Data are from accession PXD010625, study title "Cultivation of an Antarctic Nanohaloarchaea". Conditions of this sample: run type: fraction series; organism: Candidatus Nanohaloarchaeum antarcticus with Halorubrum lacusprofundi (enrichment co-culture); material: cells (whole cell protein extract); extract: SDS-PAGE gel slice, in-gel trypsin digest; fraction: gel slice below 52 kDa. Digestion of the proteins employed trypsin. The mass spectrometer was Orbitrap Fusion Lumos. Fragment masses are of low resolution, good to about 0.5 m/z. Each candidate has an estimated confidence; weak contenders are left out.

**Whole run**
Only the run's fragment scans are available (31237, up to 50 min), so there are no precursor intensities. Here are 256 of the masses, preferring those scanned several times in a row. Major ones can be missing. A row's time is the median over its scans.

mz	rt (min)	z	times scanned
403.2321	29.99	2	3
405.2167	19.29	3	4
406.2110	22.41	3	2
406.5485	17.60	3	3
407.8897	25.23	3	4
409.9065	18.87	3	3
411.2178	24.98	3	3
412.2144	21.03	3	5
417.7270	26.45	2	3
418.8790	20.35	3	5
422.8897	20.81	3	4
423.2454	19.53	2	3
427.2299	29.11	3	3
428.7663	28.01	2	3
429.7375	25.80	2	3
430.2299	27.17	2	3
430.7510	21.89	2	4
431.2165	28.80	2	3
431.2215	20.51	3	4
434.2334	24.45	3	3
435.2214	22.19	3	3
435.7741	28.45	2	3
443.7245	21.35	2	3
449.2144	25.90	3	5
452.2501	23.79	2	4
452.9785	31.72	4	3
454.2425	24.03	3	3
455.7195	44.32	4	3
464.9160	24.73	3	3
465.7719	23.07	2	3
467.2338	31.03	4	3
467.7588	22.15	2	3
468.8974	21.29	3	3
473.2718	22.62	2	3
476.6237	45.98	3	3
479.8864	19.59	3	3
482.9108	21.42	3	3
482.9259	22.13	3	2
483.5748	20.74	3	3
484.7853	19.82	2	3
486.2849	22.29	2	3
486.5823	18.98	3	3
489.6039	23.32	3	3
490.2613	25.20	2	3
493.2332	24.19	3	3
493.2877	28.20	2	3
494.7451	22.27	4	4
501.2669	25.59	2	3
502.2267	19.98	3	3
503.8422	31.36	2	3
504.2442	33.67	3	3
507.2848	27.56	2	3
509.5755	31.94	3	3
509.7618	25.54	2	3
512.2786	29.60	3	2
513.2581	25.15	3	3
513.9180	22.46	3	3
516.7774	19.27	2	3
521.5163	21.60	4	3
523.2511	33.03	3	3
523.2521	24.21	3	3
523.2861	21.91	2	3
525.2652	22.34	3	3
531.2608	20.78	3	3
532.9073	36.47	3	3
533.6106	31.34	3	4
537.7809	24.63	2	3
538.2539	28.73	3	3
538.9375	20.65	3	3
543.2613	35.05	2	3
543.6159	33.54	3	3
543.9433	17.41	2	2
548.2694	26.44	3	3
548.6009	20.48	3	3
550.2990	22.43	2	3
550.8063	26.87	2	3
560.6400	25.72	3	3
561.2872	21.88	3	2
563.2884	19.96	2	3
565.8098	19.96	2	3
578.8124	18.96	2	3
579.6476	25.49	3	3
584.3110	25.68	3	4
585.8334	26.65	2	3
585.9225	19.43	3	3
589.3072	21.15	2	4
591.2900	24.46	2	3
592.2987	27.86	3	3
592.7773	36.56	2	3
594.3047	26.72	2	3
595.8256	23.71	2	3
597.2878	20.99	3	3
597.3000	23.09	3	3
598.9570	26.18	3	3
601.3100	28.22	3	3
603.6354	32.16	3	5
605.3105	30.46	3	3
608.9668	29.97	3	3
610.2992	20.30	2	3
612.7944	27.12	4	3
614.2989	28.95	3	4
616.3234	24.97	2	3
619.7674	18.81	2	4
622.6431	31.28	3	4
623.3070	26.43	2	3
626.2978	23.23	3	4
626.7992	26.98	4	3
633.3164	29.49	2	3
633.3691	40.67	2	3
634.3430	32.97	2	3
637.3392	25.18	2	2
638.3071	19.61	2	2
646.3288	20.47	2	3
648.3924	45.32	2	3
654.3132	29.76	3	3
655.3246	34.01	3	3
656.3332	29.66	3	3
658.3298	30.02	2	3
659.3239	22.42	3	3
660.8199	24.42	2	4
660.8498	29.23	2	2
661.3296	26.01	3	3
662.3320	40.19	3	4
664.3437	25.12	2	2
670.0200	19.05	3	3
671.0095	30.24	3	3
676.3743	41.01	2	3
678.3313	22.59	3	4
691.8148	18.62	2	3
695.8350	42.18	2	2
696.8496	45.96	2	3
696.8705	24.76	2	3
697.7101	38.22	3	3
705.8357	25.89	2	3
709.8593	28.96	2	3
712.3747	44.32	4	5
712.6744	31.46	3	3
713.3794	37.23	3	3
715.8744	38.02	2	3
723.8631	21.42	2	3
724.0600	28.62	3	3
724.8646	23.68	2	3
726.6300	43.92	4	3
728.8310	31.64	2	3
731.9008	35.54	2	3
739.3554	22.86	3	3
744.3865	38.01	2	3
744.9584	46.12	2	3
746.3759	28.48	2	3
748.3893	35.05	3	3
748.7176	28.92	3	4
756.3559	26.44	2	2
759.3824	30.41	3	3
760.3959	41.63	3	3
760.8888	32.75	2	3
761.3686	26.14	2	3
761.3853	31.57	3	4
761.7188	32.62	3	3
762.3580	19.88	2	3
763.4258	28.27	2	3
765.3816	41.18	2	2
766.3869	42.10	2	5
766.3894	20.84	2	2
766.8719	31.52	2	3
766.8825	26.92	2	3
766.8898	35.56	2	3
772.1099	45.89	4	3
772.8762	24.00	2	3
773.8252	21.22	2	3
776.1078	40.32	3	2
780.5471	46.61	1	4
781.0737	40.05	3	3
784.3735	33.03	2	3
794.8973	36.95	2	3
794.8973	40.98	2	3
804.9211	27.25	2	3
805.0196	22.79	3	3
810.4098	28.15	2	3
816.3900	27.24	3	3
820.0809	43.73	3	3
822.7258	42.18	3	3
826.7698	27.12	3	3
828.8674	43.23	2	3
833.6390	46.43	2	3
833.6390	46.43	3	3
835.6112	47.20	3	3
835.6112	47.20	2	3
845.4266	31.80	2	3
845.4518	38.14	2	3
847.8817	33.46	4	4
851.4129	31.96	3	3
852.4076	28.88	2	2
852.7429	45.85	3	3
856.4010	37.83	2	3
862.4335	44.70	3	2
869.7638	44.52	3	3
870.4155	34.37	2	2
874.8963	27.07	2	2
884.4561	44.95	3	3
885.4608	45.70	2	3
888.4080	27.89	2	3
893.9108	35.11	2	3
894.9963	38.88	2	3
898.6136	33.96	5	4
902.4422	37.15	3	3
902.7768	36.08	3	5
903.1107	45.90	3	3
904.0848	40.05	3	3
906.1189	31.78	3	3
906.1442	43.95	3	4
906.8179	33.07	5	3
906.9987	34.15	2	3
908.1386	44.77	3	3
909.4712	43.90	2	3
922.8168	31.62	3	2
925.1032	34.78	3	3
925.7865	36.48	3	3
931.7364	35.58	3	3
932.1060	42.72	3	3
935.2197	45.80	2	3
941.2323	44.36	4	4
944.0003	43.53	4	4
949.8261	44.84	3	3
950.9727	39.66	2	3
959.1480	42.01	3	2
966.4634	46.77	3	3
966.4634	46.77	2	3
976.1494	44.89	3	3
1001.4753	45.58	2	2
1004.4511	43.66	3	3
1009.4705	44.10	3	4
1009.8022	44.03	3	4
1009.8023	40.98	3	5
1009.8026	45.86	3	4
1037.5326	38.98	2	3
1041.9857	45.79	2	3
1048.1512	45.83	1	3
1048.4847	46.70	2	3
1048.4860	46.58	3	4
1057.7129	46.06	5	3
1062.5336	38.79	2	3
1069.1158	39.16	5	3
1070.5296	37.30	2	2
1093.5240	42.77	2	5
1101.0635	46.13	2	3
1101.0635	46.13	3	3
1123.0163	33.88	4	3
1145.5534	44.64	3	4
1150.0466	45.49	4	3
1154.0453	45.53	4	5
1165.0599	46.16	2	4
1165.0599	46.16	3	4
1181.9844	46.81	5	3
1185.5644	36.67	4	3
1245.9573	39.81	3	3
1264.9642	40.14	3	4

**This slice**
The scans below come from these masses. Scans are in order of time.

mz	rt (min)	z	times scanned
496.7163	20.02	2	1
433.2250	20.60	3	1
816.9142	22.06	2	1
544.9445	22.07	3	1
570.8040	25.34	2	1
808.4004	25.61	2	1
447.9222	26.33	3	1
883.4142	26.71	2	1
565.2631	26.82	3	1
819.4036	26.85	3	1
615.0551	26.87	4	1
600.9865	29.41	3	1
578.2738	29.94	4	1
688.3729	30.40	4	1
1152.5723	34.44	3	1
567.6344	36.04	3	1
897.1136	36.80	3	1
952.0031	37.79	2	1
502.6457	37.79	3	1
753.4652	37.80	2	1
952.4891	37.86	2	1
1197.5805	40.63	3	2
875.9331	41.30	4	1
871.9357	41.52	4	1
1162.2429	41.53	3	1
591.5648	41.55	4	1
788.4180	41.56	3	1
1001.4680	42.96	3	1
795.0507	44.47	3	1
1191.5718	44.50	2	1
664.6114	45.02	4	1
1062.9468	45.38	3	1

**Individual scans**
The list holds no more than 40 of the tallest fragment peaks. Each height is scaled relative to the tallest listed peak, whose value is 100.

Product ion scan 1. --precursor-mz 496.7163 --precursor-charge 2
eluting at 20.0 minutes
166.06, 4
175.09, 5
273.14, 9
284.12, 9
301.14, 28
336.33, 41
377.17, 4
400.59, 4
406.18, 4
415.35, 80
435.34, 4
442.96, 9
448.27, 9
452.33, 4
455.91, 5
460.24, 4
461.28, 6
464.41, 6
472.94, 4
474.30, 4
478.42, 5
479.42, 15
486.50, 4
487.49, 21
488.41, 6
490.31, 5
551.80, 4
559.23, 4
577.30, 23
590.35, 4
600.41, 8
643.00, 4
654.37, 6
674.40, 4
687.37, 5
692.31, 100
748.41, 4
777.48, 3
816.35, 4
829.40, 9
Top candidate: YHDEAAMR
Confidence: secure, 99%
Assignments: 175.09 -> y1, 273.14 -> a2, 284.12 -> b2-NH3, 301.14 -> b2, 377.17 -> y3, 415.35 -> y7++, 448.27 -> y4, 487.49 -> prec-H2O++, 559.23 -> y5-H2O, 577.30 -> y5, 674.40 -> y6-H2O, 687.37 -> b6, 692.31 -> y6, 829.40 -> y7

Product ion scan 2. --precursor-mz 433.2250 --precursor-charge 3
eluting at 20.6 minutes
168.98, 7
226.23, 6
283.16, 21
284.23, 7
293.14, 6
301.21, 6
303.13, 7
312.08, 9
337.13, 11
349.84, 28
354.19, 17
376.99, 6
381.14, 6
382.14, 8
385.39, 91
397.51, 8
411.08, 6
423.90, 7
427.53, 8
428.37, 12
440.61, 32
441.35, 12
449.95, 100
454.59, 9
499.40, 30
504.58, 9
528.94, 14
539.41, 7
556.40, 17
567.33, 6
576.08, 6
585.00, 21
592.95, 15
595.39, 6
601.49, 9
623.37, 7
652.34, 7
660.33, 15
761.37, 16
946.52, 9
Top candidate: EGNVEAGGPGVRR
Confidence: secure, 99%
Assignments: 168.98 -> b2-H2O, 283.16 -> b3-H2O, 301.21 -> b3, 349.84 -> y7++, 382.14 -> b4-H2O, 385.39 -> y8++, 427.53 -> prec-H2O+++, 449.95 -> y9++, 499.40 -> y10++, 556.40 -> y11++, 567.33 -> y5-NH3, 585.00 -> y12++

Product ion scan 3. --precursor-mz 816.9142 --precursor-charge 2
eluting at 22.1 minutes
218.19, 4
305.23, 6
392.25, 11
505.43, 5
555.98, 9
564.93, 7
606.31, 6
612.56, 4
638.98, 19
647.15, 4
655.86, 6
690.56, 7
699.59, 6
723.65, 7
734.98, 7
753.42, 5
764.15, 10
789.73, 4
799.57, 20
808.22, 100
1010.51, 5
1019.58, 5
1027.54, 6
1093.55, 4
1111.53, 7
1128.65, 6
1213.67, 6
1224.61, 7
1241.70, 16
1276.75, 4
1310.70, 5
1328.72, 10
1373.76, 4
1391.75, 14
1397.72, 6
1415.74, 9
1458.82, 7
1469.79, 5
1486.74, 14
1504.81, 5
Top candidate: QIDQEREQTLSSAK
Confidence: secure, 99%
Assignments: 218.19 -> y2, 305.23 -> y3, 392.25 -> y4, 505.43 -> y5, 555.98 -> b9-H2O++, 564.93 -> b9++, 606.31 -> y6, 638.98 -> y11++, 753.42 -> b6-NH3, 808.22 -> prec-H2O++, 1010.51 -> b8-NH3, 1019.58 -> y9, 1027.54 -> b8, 1111.53 -> b9-NH3, 1128.65 -> b9, 1213.67 -> a10, 1224.61 -> b10-NH3, 1241.70 -> b10, 1276.75 -> y11, 1310.70 -> b11-H2O, 1328.72 -> b11, 1373.76 -> y12-H2O, 1391.75 -> y12, 1397.72 -> b12-H2O, 1415.74 -> b12, 1458.82 -> a13, 1469.79 -> b13-NH3, 1486.74 -> b13, 1504.81 -> y13

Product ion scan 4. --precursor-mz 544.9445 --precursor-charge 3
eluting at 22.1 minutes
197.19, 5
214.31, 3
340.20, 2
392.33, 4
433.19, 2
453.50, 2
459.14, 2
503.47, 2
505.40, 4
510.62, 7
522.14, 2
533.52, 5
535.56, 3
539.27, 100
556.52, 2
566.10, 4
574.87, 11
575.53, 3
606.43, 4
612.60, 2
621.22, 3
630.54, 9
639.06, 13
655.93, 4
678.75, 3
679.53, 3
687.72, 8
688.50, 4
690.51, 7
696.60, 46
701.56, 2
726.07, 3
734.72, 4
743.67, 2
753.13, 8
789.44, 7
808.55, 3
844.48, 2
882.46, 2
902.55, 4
The same neutral mass as scan 3, in a different charge state and at about the same time. Recurring here: that scan's y4, y5, y6 and y11++.
Top candidate: QIDQEREQTLSSAK
Confidence: secure, 99%
Assignments: 214.31 -> a2, 340.20 -> b3-NH3, 392.33 -> y4, 505.40 -> y5, 510.62 -> y9++, 539.27 -> prec-H2O+++, 574.87 -> y10++, 606.43 -> y6, 639.06 -> y11++, 687.72 -> y12-H2O++, 696.60 -> y12++, 753.13 -> y13++

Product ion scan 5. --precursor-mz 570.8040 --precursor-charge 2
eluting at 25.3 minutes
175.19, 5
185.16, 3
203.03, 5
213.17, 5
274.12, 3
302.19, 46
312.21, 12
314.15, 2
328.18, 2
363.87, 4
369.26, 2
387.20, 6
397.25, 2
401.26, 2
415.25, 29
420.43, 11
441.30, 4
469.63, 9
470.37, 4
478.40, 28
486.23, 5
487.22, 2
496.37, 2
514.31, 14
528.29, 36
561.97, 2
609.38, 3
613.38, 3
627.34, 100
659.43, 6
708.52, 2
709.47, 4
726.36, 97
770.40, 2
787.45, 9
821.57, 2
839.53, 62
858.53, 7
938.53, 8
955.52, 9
Top candidate: SDVLVVSEHR
Confidence: secure, 99%
Assignments: 185.16 -> b2-H2O, 203.03 -> b2, 274.12 -> a3, 302.19 -> b3, 312.21 -> y2, 363.87 -> y6++, 387.20 -> a4, 397.25 -> b4-H2O, 415.25 -> b4, 420.43 -> y7++, 441.30 -> y3, 469.63 -> y8++, 486.23 -> a5, 496.37 -> b5-H2O, 514.31 -> b5, 528.29 -> y4, 561.97 -> prec-H2O++, 609.38 -> y5-H2O, 613.38 -> b6, 627.34 -> y5, 709.47 -> y6-NH3, 726.36 -> y6, 821.57 -> y7-H2O, 839.53 -> y7, 938.53 -> y8

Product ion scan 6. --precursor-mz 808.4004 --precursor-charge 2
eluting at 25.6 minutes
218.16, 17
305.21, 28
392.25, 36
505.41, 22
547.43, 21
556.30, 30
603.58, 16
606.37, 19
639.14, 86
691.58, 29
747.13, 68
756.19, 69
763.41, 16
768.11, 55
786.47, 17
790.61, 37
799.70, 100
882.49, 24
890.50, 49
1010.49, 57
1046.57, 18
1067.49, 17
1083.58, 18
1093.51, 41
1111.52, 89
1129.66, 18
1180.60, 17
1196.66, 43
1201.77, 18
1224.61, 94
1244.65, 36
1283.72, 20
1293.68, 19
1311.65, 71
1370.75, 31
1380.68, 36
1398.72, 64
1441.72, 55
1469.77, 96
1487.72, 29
Relative to scan 4, this peptide measures about 17.03 Da lighter. Recurring here: that scan's y4, y5, y6 and y11++.
Top candidate: (-17.03)-QIDQEREQTLSSAK
Confidence: secure, 99%
Assignments: 218.16 -> y2, 305.21 -> y3, 392.25 -> y4, 505.41 -> y5, 547.43 -> b9-H2O++, 556.30 -> b9++, 606.37 -> y6, 639.14 -> y11++, 799.70 -> prec-H2O++, 882.49 -> b7, 1010.49 -> b8, 1083.58 -> a9, 1093.51 -> b9-H2O, 1111.52 -> b9, 1224.61 -> b10, 1283.72 -> a11, 1293.68 -> b11-H2O, 1311.65 -> b11, 1380.68 -> b12-H2O, 1398.72 -> b12, 1469.77 -> b13, 1487.72 -> y13-NH3

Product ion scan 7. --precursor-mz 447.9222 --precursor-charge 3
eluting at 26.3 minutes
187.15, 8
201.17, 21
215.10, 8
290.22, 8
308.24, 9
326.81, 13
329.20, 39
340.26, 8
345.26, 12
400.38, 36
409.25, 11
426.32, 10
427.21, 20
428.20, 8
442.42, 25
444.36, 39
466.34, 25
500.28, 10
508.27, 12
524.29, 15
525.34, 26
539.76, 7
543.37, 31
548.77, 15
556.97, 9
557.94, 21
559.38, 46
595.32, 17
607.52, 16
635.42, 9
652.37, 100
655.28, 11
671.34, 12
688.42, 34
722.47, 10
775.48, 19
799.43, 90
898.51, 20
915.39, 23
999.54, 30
Top candidate: KTLTVFGEYRK
Confidence: secure, 99%
Assignments: 326.81 -> y5++, 400.38 -> y6++, 426.32 -> b4-H2O, 427.21 -> b4-NH3, 444.36 -> b4, 466.34 -> y3, 500.28 -> y8++, 525.34 -> b5-H2O, 543.37 -> b5, 556.97 -> y9++, 595.32 -> y4, 607.52 -> y10++, 652.37 -> y5, 799.43 -> y6, 898.51 -> y7, 999.54 -> y8

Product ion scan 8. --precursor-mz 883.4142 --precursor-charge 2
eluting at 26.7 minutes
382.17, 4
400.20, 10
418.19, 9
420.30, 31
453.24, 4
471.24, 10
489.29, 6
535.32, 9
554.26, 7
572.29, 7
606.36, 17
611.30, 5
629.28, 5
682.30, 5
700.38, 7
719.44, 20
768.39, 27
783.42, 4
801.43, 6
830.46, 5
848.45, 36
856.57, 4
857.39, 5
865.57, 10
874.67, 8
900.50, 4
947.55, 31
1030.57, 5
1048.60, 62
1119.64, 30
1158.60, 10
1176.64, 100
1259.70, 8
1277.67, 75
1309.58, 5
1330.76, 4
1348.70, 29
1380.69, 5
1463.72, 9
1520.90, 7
Top candidate: TGSGDATGATVELADGSTR
Confidence: secure, 99%
Assignments: 400.20 -> b5-H2O, 418.19 -> b5, 420.30 -> y4, 471.24 -> b6-H2O, 489.29 -> b6, 535.32 -> y5, 572.29 -> b7-H2O, 606.36 -> y6, 629.28 -> b8-H2O, 700.38 -> b9-H2O, 719.44 -> y7, 801.43 -> b10-H2O, 830.46 -> y8-H2O, 848.45 -> y8, 874.67 -> prec-H2O++, 900.50 -> b11-H2O, 947.55 -> y9, 1030.57 -> y10-H2O, 1048.60 -> y10, 1119.64 -> y11, 1158.60 -> y12-H2O, 1176.64 -> y12, 1259.70 -> y13-H2O, 1277.67 -> y13, 1330.76 -> y14-H2O, 1348.70 -> y14, 1463.72 -> y15, 1520.90 -> y16

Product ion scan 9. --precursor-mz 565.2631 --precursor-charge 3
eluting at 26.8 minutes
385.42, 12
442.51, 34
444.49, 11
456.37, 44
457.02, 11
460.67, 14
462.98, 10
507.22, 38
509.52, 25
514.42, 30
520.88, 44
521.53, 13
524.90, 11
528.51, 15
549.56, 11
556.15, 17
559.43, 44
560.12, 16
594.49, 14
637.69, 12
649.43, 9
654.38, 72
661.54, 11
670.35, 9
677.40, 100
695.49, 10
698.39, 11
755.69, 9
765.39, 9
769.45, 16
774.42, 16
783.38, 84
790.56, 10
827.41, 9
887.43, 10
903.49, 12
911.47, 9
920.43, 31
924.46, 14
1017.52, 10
Top candidate: RLDEYPHEFSGGMR
Confidence: probable, 85%
Alternative assignments: RIDEYPHEFSGGMR [outside chance, 15%]
The I/L forms fit the peaks equally well.
Assignments under the best match: 385.42 -> b3, 456.37 -> b7++, 460.67 -> y8++, 507.22 -> y5, 509.52 -> y9++, 514.42 -> b4, 520.88 -> b8++, 559.43 -> prec-H2O+++, 594.49 -> b9++, 654.38 -> y6, 677.40 -> b5, 765.39 -> y7-H2O, 769.45 -> y13++, 774.42 -> b6, 783.38 -> y7, 911.47 -> b7, 920.43 -> y8, 1017.52 -> y9

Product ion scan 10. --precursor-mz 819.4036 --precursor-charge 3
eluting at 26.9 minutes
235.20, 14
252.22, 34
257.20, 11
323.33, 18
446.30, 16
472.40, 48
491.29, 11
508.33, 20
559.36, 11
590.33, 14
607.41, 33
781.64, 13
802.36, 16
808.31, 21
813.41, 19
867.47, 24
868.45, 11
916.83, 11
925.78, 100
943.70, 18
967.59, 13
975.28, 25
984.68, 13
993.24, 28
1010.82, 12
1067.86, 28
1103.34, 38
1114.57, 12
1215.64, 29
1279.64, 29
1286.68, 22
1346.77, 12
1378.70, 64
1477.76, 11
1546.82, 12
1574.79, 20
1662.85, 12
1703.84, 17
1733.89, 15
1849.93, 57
Top candidate: NHANAVPNEYAQYRQEVPVEK
Confidence: probable, 90%
Assignments: 235.20 -> b2-NH3, 252.22 -> b2, 323.33 -> b3, 472.40 -> y4, 491.29 -> b5-NH3, 508.33 -> b5, 590.33 -> b6-NH3, 607.41 -> b6, 781.64 -> y20+++, 813.41 -> prec-H2O+++, 925.78 -> y15++, 943.70 -> b16++, 967.59 -> y8-NH3, 975.28 -> y16++, 984.68 -> y8, 993.24 -> b17++, 1010.82 -> y17++, 1067.86 -> y18++, 1103.34 -> y19++, 1346.77 -> y11, 1849.93 -> y15

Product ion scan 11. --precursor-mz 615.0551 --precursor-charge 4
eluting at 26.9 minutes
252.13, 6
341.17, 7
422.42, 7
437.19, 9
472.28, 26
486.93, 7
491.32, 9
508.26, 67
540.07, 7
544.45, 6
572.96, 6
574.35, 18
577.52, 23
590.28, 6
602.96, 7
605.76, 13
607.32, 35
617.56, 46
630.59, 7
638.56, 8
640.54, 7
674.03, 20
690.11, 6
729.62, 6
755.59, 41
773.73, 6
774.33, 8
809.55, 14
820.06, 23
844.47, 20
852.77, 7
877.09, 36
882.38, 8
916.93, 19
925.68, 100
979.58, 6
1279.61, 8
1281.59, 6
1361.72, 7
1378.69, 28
Top candidate: NHANAVPNEYAQYRQEVPVEK selected as M+1
Confidence: secure, 99%
Assignments: 252.13 -> b2, 437.19 -> b4, 472.28 -> y4, 491.32 -> b5-NH3, 508.26 -> b5, 574.35 -> y9++, 590.28 -> b6-NH3, 607.32 -> b6, 617.56 -> y15+++, 638.56 -> y10++, 674.03 -> y11++, 755.59 -> y12++, 820.06 -> y13++, 877.09 -> y14++, 916.93 -> y15-NH3++ or y15-H2O++, 925.68 -> y15++

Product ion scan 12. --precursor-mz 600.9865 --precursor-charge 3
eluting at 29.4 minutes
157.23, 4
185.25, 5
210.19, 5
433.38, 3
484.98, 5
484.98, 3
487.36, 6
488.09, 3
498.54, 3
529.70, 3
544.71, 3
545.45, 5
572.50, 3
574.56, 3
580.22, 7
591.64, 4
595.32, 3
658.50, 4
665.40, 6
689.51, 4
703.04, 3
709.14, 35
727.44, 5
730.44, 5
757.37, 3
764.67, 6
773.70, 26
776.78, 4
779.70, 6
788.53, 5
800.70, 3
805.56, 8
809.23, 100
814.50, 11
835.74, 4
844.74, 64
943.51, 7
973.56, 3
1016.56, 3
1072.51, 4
Top candidate: IAAESQLDIERESLAR
Confidence: probable, 90%
Assignments: 185.25 -> b2, 487.36 -> y8++, 544.71 -> y9++, 665.40 -> y11++, 709.14 -> y12++, 773.70 -> y13++, 809.23 -> y14++, 844.74 -> y15++, 973.56 -> y8

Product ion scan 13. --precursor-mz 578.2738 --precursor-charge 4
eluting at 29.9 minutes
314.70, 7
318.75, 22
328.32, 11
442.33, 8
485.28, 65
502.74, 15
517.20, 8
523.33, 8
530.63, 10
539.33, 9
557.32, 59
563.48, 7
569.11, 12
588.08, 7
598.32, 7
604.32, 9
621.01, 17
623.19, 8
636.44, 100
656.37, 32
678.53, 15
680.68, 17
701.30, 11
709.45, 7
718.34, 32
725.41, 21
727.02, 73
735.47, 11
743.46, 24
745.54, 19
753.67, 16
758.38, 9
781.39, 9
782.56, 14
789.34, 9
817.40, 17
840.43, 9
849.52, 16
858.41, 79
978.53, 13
Top candidate: DRGIDVSDPDDFENVPGHGIR
Confidence: secure, 99%
Assignments: 318.75 -> y6++, 442.33 -> b4, 485.28 -> y13+++, 523.33 -> y14+++, 539.33 -> y5, 557.32 -> b5, 563.48 -> y10++, 621.01 -> y11++, 636.44 -> y6, 656.37 -> b6, 678.53 -> y12++, 680.68 -> y19+++, 725.41 -> b7-H2O, 727.02 -> y13++, 735.47 -> y7, 743.46 -> b7, 840.43 -> b8-H2O, 849.52 -> y8, 858.41 -> b8, 978.53 -> y9

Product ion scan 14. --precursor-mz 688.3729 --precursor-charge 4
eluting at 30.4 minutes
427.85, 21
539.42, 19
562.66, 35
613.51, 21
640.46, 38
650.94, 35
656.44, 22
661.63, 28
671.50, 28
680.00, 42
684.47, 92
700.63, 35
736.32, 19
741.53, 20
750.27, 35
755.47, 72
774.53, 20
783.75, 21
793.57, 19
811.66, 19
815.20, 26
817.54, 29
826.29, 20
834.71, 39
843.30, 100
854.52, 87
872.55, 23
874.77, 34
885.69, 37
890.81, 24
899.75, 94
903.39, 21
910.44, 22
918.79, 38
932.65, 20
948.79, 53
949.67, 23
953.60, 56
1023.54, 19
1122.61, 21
Top candidate: KTANVVLQHGHDVVEGIVVDTHVQR
Confidence: secure, 99%
Assignments: 427.85 -> b8++ or y7++, 539.42 -> y4, 613.51 -> b6, 640.46 -> y5, 650.94 -> b12++, 700.63 -> b13++, 750.27 -> b14++, 755.47 -> y6, 774.53 -> y14-H2O++, 783.75 -> y14++, 843.30 -> b16++, 854.52 -> y7, 899.75 -> b17++, 948.79 -> y17++ or b18++, 953.60 -> y8

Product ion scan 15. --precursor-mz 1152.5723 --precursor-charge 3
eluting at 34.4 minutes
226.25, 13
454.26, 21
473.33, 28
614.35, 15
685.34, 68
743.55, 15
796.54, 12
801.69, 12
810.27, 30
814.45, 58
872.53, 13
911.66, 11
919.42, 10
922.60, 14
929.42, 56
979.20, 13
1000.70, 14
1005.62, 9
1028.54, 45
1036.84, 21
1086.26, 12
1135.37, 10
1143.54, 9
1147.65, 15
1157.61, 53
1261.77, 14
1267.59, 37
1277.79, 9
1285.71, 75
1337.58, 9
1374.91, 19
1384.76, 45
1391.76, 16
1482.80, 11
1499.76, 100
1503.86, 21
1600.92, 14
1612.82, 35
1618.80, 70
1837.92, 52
Top candidate: VTRELEERFN(+0.98)LDDPQIDVQEVDEPDLNAR
Confidence: probable, 90%
Assignments: 473.33 -> y4, 685.34 -> y6, 743.55 -> b12-H2O++, 810.27 -> b20+++ or b13++, 814.45 -> y7, 919.42 -> y16++, 922.60 -> b15++, 929.42 -> y8, 979.20 -> b16++, 1028.54 -> y9, 1036.84 -> b17++, 1086.26 -> b18++, 1143.54 -> b9-NH3, 1157.61 -> y10, 1267.59 -> y11-H2O, 1285.71 -> y11, 1384.76 -> y12, 1482.80 -> y13-NH3, 1499.76 -> y13, 1503.86 -> b12, 1612.82 -> y14, 1618.80 -> b13, 1837.92 -> y16

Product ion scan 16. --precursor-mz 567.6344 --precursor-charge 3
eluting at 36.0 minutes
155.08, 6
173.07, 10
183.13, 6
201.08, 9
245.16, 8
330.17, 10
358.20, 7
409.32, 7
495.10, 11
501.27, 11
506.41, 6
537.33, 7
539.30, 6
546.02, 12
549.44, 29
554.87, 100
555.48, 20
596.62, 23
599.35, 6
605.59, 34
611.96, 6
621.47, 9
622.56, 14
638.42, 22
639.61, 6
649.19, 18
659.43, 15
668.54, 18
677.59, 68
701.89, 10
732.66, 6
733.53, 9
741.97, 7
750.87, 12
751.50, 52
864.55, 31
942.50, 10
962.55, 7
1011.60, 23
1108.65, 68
Top candidate: EAFGSTPFILTKFDK
Confidence: secure, 99%
Assignments: 173.07 -> a2, 183.13 -> b2-H2O, 201.08 -> b2, 245.16 -> y2-NH3, 330.17 -> b3-H2O, 409.32 -> y3, 501.27 -> y13+++, 506.41 -> y8++, 537.33 -> y4, 546.02 -> y9-H2O++, 554.87 -> y9++, 605.59 -> y10++, 638.42 -> y5, 639.61 -> y5 isotope, 649.19 -> y11++, 668.54 -> y12-H2O++, 677.59 -> y12++, 733.53 -> y6-H2O, 741.97 -> y13-H2O++, 750.87 -> y13++, 751.50 -> y6, 864.55 -> y7, 1011.60 -> y8, 1108.65 -> y9

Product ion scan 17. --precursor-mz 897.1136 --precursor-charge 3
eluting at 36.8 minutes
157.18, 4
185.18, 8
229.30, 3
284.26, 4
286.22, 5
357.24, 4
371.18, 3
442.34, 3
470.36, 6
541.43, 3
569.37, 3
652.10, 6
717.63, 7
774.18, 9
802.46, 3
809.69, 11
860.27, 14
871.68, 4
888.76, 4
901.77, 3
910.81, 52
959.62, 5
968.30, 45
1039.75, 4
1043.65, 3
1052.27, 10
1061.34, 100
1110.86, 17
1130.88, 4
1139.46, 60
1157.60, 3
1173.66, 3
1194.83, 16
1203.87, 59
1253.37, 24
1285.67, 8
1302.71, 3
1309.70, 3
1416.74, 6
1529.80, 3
Top candidate: ALVEGVWDTTALMGANEEAVRETAR
Confidence: secure, 99%
Assignments: 185.18 -> b2, 229.30 -> y2-NH3, 284.26 -> b3, 442.34 -> a5, 470.36 -> b5, 541.43 -> a6, 569.37 -> b6, 652.10 -> y12++, 717.63 -> y13++, 774.18 -> y14++, 802.46 -> y7, 809.69 -> y15++, 860.27 -> y16++, 910.81 -> y17++, 968.30 -> y18++, 1043.65 -> y9-NH3, 1052.27 -> y19-H2O++, 1061.34 -> y19++, 1110.86 -> y20++, 1139.46 -> y21++, 1157.60 -> y10-NH3, 1194.83 -> y22-H2O++, 1203.87 -> y22++, 1253.37 -> y23++, 1285.67 -> y12-NH3, 1302.71 -> y12, 1309.70 -> y24++, 1529.80 -> y14-NH3

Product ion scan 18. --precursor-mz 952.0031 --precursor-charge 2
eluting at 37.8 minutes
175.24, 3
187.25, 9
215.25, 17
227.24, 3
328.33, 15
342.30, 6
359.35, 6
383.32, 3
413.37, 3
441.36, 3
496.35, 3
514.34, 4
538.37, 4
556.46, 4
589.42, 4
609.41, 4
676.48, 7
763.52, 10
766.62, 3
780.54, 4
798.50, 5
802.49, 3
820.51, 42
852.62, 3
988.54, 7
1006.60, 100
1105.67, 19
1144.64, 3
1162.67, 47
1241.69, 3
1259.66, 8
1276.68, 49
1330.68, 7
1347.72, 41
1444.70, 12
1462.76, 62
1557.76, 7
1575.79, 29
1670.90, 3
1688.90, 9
Top candidate: TLLLDANGVWGSSTEALR
Confidence: secure, 99%
Assignments: 175.24 -> y1, 187.25 -> a2, 215.25 -> b2, 328.33 -> b3, 342.30 -> y3-NH3, 359.35 -> y3, 413.37 -> a4, 441.36 -> b4, 538.37 -> b5-H2O, 556.46 -> b5, 589.42 -> y5, 609.41 -> b6-H2O, 676.48 -> y6, 763.52 -> y7, 780.54 -> b8-H2O, 798.50 -> b8, 802.49 -> y8-H2O, 820.51 -> y8, 988.54 -> y9-H2O, 1006.60 -> y9, 1105.67 -> y10, 1144.64 -> y11-H2O, 1162.67 -> y11, 1259.66 -> y12-NH3, 1276.68 -> y12, 1330.68 -> y13-NH3, 1347.72 -> y13, 1444.70 -> y14-H2O, 1462.76 -> y14, 1557.76 -> y15-H2O, 1575.79 -> y15, 1670.90 -> y16-H2O, 1688.90 -> y16

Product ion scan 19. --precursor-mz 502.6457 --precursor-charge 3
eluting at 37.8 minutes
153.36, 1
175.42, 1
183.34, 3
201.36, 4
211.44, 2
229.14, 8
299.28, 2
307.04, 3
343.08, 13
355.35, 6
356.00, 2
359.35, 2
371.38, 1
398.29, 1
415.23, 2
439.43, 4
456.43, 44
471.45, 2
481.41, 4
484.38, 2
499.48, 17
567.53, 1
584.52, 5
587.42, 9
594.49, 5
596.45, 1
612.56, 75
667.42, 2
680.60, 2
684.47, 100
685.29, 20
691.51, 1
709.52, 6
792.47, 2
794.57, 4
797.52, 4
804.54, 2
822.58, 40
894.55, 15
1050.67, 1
Top candidate: KGVTIIPLPMPLAR
Confidence: secure, 99%
Assignments: 307.04 -> b6++, 343.08 -> y6++, 355.35 -> b7++, 359.35 -> y3, 456.43 -> y4, 481.41 -> b5-H2O, 499.48 -> b5, 584.52 -> a6, 587.42 -> y5, 594.49 -> b6-H2O, 612.56 -> b6, 667.42 -> y6-NH3, 680.60 -> y13-H2O++, 684.47 -> y6, 685.29 -> y6 isotope, 709.52 -> b7, 797.52 -> y7, 822.58 -> b8, 894.55 -> y8, 1050.67 -> b10

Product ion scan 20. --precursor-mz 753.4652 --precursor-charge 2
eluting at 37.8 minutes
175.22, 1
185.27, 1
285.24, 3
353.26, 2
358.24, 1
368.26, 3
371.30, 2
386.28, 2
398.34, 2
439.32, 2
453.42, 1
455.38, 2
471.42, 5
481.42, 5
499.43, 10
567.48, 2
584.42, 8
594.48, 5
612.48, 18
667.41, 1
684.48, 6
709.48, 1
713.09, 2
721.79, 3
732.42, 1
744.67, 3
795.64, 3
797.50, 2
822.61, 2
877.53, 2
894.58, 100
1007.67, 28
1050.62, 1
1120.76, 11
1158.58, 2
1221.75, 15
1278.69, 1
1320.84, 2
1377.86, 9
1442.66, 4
The same neutral mass as scan 19, at another charge and at about the same time. Shared peaks include scan 19's b5, b6, b7, b8, y6, y7 and y8.
Top candidate: KGVTIIPLPMPLAR
Confidence: secure, 99%
Assignments: 175.22 -> y1, 285.24 -> b3, 368.26 -> b4-H2O, 386.28 -> b4, 471.42 -> a5, 481.42 -> b5-H2O, 499.43 -> b5, 584.42 -> a6, 594.48 -> b6-H2O, 612.48 -> b6, 684.48 -> y6, 709.48 -> b7, 744.67 -> prec-H2O++, 797.50 -> y7, 822.61 -> b8, 877.53 -> y8-NH3, 894.58 -> y8, 1007.67 -> y9, 1120.76 -> y10, 1221.75 -> y11, 1320.84 -> y12, 1377.86 -> y13

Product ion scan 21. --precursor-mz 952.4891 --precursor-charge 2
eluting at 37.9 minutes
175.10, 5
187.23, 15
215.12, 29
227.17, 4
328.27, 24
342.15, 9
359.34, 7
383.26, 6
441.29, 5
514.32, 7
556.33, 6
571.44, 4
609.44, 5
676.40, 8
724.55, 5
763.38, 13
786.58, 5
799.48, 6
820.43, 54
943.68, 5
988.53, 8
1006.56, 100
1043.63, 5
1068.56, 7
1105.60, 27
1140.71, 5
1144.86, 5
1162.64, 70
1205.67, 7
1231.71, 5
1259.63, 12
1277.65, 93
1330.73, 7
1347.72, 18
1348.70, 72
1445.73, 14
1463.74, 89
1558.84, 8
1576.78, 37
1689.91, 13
Compared with scan 18, the neutral mass is about 0.97 Da heavier. Recurring here: scan 18's y1, y3, y6, y7, y8, y9, y10 and y11.
Top candidate: TLLLDAN(+0.98)GVWGSSTEALR
Confidence: secure, 99%
Assignments: 175.10 -> y1, 187.23 -> a2, 215.12 -> b2, 328.27 -> b3, 342.15 -> y3-NH3, 359.34 -> y3, 441.29 -> b4, 556.33 -> b5, 571.44 -> y5-H2O, 609.44 -> b6-H2O, 676.40 -> y6, 724.55 -> b7-H2O, 763.38 -> y7, 799.48 -> b8, 820.43 -> y8, 943.68 -> prec-H2O++, 988.53 -> y9-H2O, 1006.56 -> y9, 1105.60 -> y10, 1162.64 -> y11, 1259.63 -> y12-H2O, 1277.65 -> y12, 1330.73 -> y13-H2O, 1348.70 -> y13, 1445.73 -> y14-H2O, 1463.74 -> y14, 1558.84 -> y15-H2O, 1576.78 -> y15, 1689.91 -> y16

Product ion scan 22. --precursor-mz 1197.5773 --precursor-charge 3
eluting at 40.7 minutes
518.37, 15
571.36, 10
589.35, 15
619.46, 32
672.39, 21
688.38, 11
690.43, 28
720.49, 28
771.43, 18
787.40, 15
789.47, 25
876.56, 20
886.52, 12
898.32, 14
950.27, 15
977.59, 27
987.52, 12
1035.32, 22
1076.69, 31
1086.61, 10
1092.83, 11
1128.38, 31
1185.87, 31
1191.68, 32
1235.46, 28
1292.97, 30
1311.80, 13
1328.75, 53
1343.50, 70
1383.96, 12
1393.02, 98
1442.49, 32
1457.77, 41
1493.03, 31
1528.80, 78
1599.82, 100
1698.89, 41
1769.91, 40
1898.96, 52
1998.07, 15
Top candidate: SAFTEATVVTDVDADAVEAVAAEHDVTGVTPAEFR
Confidence: secure, 99%
Assignments: 518.37 -> b5-H2O, 589.35 -> b6-H2O, 619.46 -> y5, 690.43 -> b7-H2O or y20+++, 720.49 -> y6, 789.47 -> b8-H2O, 876.56 -> y8, 950.27 -> y18++, 977.59 -> y9, 987.52 -> b20-H2O++, 1035.32 -> y20++, 1076.69 -> y10, 1092.83 -> y21++, 1128.38 -> y22++, 1185.87 -> y23++, 1191.68 -> y11, 1235.46 -> y24++, 1292.97 -> y25++, 1311.80 -> y12-NH3, 1328.75 -> y12, 1343.50 -> y26++, 1383.96 -> y27-H2O++, 1393.02 -> y27++, 1442.49 -> y28++, 1457.77 -> y13, 1493.03 -> y29++, 1528.80 -> y14, 1599.82 -> y15, 1698.89 -> y16, 1769.91 -> y17, 1898.96 -> y18, 1998.07 -> y19

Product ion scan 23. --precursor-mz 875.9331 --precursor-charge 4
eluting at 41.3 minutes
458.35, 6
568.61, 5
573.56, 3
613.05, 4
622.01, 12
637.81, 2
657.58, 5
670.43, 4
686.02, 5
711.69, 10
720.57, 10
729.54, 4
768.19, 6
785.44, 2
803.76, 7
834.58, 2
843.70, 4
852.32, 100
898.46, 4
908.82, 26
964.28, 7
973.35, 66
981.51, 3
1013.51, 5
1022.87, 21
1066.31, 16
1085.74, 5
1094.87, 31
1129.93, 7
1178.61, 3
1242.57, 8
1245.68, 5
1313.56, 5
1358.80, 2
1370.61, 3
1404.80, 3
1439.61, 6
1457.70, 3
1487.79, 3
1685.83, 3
Top candidate: M(+15.99)NATVHDLDGGDAGSVELPAIFETAFRPDLIGR
Confidence: secure, 99%
Assignments: 458.35 -> y4, 622.01 -> b12++, 637.81 -> y11++, 686.02 -> b14++, 711.69 -> y12++, 720.57 -> b15-H2O++, 729.54 -> b15++, 785.44 -> b7, 834.58 -> b17-H2O++, 852.32 -> y15++, 898.46 -> b8, 908.82 -> y16++, 973.35 -> y17++, 1013.51 -> b9, 1022.87 -> y18++, 1066.31 -> y19++, 1085.74 -> y20-H2O++, 1094.87 -> y20++, 1242.57 -> b12, 1313.56 -> b13, 1358.80 -> y26++, 1370.61 -> b14, 1404.80 -> y12-NH3, 1439.61 -> b15-H2O, 1457.70 -> b15, 1685.83 -> b17

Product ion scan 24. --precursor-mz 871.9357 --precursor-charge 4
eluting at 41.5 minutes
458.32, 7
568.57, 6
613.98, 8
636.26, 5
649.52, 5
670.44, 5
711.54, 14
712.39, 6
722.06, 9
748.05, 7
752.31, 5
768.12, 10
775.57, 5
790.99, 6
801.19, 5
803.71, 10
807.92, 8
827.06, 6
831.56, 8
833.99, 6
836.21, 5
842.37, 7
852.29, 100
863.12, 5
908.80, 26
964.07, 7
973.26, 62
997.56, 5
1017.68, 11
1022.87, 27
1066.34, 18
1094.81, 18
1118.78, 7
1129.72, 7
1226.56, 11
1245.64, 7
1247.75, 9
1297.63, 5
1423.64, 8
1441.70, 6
Relative to scan 23, the neutral mass is about 15.99 Da lighter. The peaks in common include that scan's y4, y15++, y16++, y17++, y18++, y19++ and y20++. Shifted by that mass, divided by the ion's charge: scan 23's b9 to 997.56, b12 to 1226.56, b12++ to 613.98, b13 to 1297.63, b15 to 1441.70.
Top candidate: MNATVHDLDGGDAGSVELPAIFETAFRPDLIGR
Confidence: probable, 90%
Assignments: 458.32 -> y4, 613.98 -> b12++, 636.26 -> b6-H2O, 670.44 -> y6, 711.54 -> y12++ or y19+++, 752.31 -> b7-NH3, 768.12 -> y13++, 803.71 -> y14++, 852.29 -> y15++, 908.80 -> y16++, 964.07 -> y17-H2O++, 973.26 -> y17++, 997.56 -> b9, 1022.87 -> y18++, 1066.34 -> y19++, 1094.81 -> y20++, 1118.78 -> y32+++, 1226.56 -> b12, 1247.75 -> b25-H2O++, 1297.63 -> b13, 1423.64 -> b15-H2O, 1441.70 -> b15

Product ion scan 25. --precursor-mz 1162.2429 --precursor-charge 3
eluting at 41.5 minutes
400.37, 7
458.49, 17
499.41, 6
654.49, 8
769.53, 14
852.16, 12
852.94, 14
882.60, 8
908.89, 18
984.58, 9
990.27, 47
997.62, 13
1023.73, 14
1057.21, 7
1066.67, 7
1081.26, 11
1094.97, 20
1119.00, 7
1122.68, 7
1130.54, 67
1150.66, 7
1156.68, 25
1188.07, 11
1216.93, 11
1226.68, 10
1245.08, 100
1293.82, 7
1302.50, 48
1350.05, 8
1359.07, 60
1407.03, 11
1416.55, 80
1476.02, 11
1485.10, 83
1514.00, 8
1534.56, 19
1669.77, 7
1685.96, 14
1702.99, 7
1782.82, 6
The same neutral mass as scan 24, in a different charge state and at about the same time. Recurring here: that scan's b9, b12, y4, y15++, y16++, y20++ and y32+++.
Top candidate: MNATVHDLDGGDAGSVELPAIFETAFRPDLIGR
Confidence: probable, 90%
Assignments: 400.37 -> b4-H2O, 458.49 -> y4, 654.49 -> b6, 769.53 -> b7, 852.16 -> y15++, 882.60 -> b8, 908.89 -> y16++, 990.27 -> y28+++, 997.62 -> b9, 1094.97 -> y20++, 1119.00 -> y32+++, 1130.54 -> y21++, 1156.68 -> prec-H2O+++, 1188.07 -> y22++, 1226.68 -> b12, 1245.08 -> y24++, 1302.50 -> y25++, 1350.05 -> y26-H2O++, 1359.07 -> y26++, 1416.55 -> y27++, 1476.02 -> y28-H2O++, 1485.10 -> y28++, 1534.56 -> y29++, 1669.77 -> b17, 1685.96 -> y15-NH3, 1702.99 -> y15, 1782.82 -> b18

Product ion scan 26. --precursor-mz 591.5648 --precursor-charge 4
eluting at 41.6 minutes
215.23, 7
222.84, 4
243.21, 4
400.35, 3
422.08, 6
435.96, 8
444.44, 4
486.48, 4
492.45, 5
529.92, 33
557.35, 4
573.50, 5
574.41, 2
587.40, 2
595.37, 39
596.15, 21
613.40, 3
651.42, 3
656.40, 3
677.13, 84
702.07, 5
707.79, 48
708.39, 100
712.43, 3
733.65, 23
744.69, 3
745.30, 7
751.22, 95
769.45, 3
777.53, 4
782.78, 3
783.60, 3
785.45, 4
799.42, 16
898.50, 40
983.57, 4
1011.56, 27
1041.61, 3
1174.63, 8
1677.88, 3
Top candidate: LEGLRDDVLYMSELVADRLR
Confidence: secure, 99%
Assignments: 215.23 -> a2, 222.84 -> y3++, 243.21 -> b2, 400.35 -> b7++, 422.08 -> y7++, 444.44 -> y3, 486.48 -> y8++, 529.92 -> y9++, 595.37 -> y10++, 613.40 -> y5-NH3, 656.40 -> a6, 677.13 -> y11++, 707.79 -> y18+++, 712.43 -> y6-NH3, 733.65 -> y12++, 751.22 -> y19+++, 799.42 -> b7, 898.50 -> b8, 983.57 -> a9, 1011.56 -> b9, 1041.61 -> y9-NH3, 1174.63 -> b10

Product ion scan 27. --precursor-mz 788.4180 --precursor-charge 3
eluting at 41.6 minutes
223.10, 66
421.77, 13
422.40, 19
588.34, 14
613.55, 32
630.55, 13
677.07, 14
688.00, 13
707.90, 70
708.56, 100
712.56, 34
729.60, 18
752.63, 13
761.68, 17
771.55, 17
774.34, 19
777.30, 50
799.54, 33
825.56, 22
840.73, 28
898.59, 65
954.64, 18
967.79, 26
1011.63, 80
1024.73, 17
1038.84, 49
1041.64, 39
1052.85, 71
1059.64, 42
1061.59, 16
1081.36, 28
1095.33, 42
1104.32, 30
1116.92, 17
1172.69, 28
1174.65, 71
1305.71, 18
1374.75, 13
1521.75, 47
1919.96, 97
The same neutral mass as scan 26, at another charge and at about the same time. The peaks in common include that scan's b7, b9, b10, y7++, y11++ and y18+++.
Top candidate: LEGLRDDVLYMSELVADRLR
Confidence: secure, 99%
Assignments: 421.77 -> y7++, 630.55 -> y5, 677.07 -> y11++, 688.00 -> b12-H2O++, 707.90 -> y18+++, 729.60 -> y6, 752.63 -> b13-H2O++, 761.68 -> b13++, 774.34 -> y13-H2O++ or y13-NH3++, 799.54 -> b7, 825.56 -> y7-NH3, 840.73 -> y14++, 954.64 -> y8-NH3, 967.79 -> y16-NH3++, 1011.63 -> b9, 1038.84 -> b18++, 1041.64 -> y9-NH3, 1095.33 -> b19++, 1116.92 -> y19-H2O++, 1172.69 -> y10-NH3, 1174.65 -> b10, 1305.71 -> b11, 1374.75 -> b12-H2O, 1521.75 -> b13, 1919.96 -> b17

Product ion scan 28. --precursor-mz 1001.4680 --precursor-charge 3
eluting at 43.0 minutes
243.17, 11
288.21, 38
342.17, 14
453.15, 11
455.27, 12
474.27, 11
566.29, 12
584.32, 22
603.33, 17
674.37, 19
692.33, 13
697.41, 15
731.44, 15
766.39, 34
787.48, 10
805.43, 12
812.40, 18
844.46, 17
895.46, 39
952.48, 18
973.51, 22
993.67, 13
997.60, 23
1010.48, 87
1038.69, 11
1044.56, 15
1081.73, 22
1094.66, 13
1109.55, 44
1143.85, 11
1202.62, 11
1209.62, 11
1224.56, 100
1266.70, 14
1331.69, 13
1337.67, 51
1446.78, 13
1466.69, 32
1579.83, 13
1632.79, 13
Top candidate: GVYSEGVLFEPDELEIDVDEYEADIR selected as M+1
Confidence: secure, 99%
Assignments: 288.21 -> y2, 474.27 -> y4, 603.33 -> y5, 674.37 -> b7-H2O, 692.33 -> b7, 766.39 -> y6, 787.48 -> b8-H2O, 805.43 -> b8, 895.46 -> y7, 952.48 -> b9, 1010.48 -> y8, 1109.55 -> y9, 1224.56 -> y10, 1337.67 -> y11, 1466.69 -> y12, 1579.83 -> y13

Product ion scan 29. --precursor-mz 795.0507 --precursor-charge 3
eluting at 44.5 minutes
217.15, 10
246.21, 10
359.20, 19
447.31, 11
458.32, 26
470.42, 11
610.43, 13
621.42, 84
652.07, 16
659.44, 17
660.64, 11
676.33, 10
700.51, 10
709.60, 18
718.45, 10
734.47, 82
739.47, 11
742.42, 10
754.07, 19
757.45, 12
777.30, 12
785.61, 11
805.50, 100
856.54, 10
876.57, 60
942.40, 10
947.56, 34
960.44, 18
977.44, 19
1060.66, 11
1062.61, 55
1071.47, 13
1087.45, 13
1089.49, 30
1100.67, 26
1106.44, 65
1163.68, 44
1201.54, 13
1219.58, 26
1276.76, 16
Top candidate: DAGGFNNDWELTDAAALYVLAR selected as M+1
Confidence: secure, 99%
Assignments: 246.21 -> y2, 359.20 -> y3, 458.32 -> y4, 610.43 -> b11++, 621.42 -> y5, 652.07 -> b12-H2O++, 676.33 -> b7, 718.45 -> b13++, 734.47 -> y6, 754.07 -> b14++, 805.50 -> y7, 876.57 -> y8, 947.56 -> y9, 960.44 -> b9-NH3, 977.44 -> b9, 1062.61 -> y10, 1089.49 -> b10-NH3 or y20-H2O++, 1106.44 -> b10, 1163.68 -> y11, 1201.54 -> b11-H2O, 1219.58 -> b11, 1276.76 -> y12

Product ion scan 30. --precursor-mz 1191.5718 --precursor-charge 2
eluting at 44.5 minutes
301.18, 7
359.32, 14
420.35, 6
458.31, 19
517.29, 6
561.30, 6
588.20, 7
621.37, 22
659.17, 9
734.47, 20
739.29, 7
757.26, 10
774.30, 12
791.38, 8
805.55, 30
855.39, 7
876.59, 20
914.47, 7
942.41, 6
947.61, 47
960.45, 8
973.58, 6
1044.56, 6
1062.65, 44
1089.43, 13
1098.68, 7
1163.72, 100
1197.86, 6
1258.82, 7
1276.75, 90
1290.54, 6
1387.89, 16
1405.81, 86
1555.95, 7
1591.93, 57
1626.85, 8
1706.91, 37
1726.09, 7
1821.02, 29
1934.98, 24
Top candidate: DAGGFNNDWELTDAAALYVLAR
Confidence: secure, 99%
Assignments: 301.18 -> b4, 359.32 -> y3, 420.35 -> a5, 458.31 -> y4, 621.37 -> y5, 659.17 -> b7-NH3, 734.47 -> y6, 774.30 -> b8-NH3, 791.38 -> b8, 805.55 -> y7, 876.59 -> y8, 947.61 -> y9, 960.45 -> b9-NH3, 1044.56 -> y10-H2O, 1062.65 -> y10, 1089.43 -> b10-NH3, 1098.68 -> y20++, 1163.72 -> y11, 1258.82 -> y12-H2O, 1276.75 -> y12, 1387.89 -> y13-H2O, 1405.81 -> y13, 1591.93 -> y14, 1706.91 -> y15, 1821.02 -> y16, 1934.98 -> y17

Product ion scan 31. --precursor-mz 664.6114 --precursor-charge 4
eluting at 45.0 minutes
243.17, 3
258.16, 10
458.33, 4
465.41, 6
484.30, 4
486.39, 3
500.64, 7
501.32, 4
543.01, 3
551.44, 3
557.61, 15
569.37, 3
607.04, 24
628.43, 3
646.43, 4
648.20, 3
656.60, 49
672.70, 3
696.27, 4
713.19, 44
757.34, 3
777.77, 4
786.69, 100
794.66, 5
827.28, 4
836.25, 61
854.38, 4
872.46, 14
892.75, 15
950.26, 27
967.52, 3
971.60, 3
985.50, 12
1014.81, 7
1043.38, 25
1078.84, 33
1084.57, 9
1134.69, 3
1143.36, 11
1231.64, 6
Top candidate: TGVIEAGEDIVFIVVLAGHRGEAFR
Confidence: secure, 98%
Assignments: 258.16 -> b3, 465.41 -> y8++, 557.61 -> y10++ or y15+++, 607.04 -> y11++, 628.43 -> b7, 656.60 -> y12++, 713.19 -> y13++, 757.34 -> b8, 786.69 -> y14++, 836.25 -> y15++, 872.46 -> y7 or b9, 892.75 -> y16++ or b18++, 950.26 -> y17++, 967.52 -> b10-H2O, 985.50 -> b10, 1014.81 -> y18++, 1043.38 -> y19++, 1078.84 -> y20++, 1084.57 -> b11, 1143.36 -> y21++, 1231.64 -> b12

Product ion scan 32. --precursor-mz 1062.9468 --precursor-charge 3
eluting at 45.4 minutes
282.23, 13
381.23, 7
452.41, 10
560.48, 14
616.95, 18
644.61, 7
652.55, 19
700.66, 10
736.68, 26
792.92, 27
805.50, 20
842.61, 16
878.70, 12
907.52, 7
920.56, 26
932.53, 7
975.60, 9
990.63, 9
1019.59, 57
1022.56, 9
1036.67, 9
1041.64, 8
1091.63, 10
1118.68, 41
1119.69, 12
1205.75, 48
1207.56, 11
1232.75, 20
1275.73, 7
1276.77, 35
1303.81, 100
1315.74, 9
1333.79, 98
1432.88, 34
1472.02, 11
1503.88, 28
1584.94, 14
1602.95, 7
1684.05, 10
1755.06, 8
Top candidate: VIAGDRPPIAEIAPALVAVGASVVDAYVLALR
Confidence: secure, 99%
Assignments: 560.48 -> b11++, 616.95 -> b12++, 652.55 -> b13++, 736.68 -> b15++, 792.92 -> b16++ or y16-H2O++, 805.50 -> y7, 842.61 -> b17++, 920.56 -> y8, 990.63 -> b10, 1019.59 -> y9, 1091.63 -> a11, 1118.68 -> y10, 1205.75 -> y11, 1232.75 -> b12, 1275.73 -> a13, 1276.77 -> y12, 1303.81 -> b13, 1315.74 -> y13-H2O, 1333.79 -> y13, 1432.88 -> y14, 1472.02 -> b15, 1503.88 -> y15, 1584.94 -> b16, 1602.95 -> y16, 1684.05 -> b17, 1755.06 -> b18

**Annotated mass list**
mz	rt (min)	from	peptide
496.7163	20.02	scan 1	YHDEAAMR
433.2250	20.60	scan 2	EGNVEAGGPGVRR
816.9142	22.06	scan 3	QIDQEREQTLSSAK
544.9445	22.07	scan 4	QIDQEREQTLSSAK
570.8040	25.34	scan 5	SDVLVVSEHR
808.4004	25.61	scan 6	(-17.03)-QIDQEREQTLSSAK
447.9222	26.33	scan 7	KTLTVFGEYRK
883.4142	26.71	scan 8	TGSGDATGATVELADGSTR
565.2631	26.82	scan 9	RLDEYPHEFSGGMR
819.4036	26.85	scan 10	NHANAVPNEYAQYRQEVPVEK
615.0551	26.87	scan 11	NHANAVPNEYAQYRQEVPVEK selected as M+1
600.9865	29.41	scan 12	IAAESQLDIERESLAR
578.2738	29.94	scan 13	DRGIDVSDPDDFENVPGHGIR
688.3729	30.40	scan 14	KTANVVLQHGHDVVEGIVVDTHVQR
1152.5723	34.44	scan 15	VTRELEERFN(+0.98)LDDPQIDVQEVDEPDLNAR
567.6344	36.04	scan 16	EAFGSTPFILTKFDK
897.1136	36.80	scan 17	ALVEGVWDTTALMGANEEAVRETAR
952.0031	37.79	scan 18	TLLLDANGVWGSSTEALR
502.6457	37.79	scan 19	KGVTIIPLPMPLAR
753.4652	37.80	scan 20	KGVTIIPLPMPLAR
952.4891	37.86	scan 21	TLLLDAN(+0.98)GVWGSSTEALR
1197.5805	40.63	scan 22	SAFTEATVVTDVDADAVEAVAAEHDVTGVTPAEFR
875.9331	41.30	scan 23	M(+15.99)NATVHDLDGGDAGSVELPAIFETAFRPDLIGR
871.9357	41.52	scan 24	MNATVHDLDGGDAGSVELPAIFETAFRPDLIGR
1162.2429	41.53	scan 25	MNATVHDLDGGDAGSVELPAIFETAFRPDLIGR
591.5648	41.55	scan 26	LEGLRDDVLYMSELVADRLR
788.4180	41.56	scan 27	LEGLRDDVLYMSELVADRLR
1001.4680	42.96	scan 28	GVYSEGVLFEPDELEIDVDEYEADIR selected as M+1
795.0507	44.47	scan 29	DAGGFNNDWELTDAAALYVLAR selected as M+1
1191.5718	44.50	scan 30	DAGGFNNDWELTDAAALYVLAR
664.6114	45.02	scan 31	TGVIEAGEDIVFIVVLAGHRGEAFR
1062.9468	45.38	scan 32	VIAGDRPPIAEIAPALVAVGASVVDAYVLALR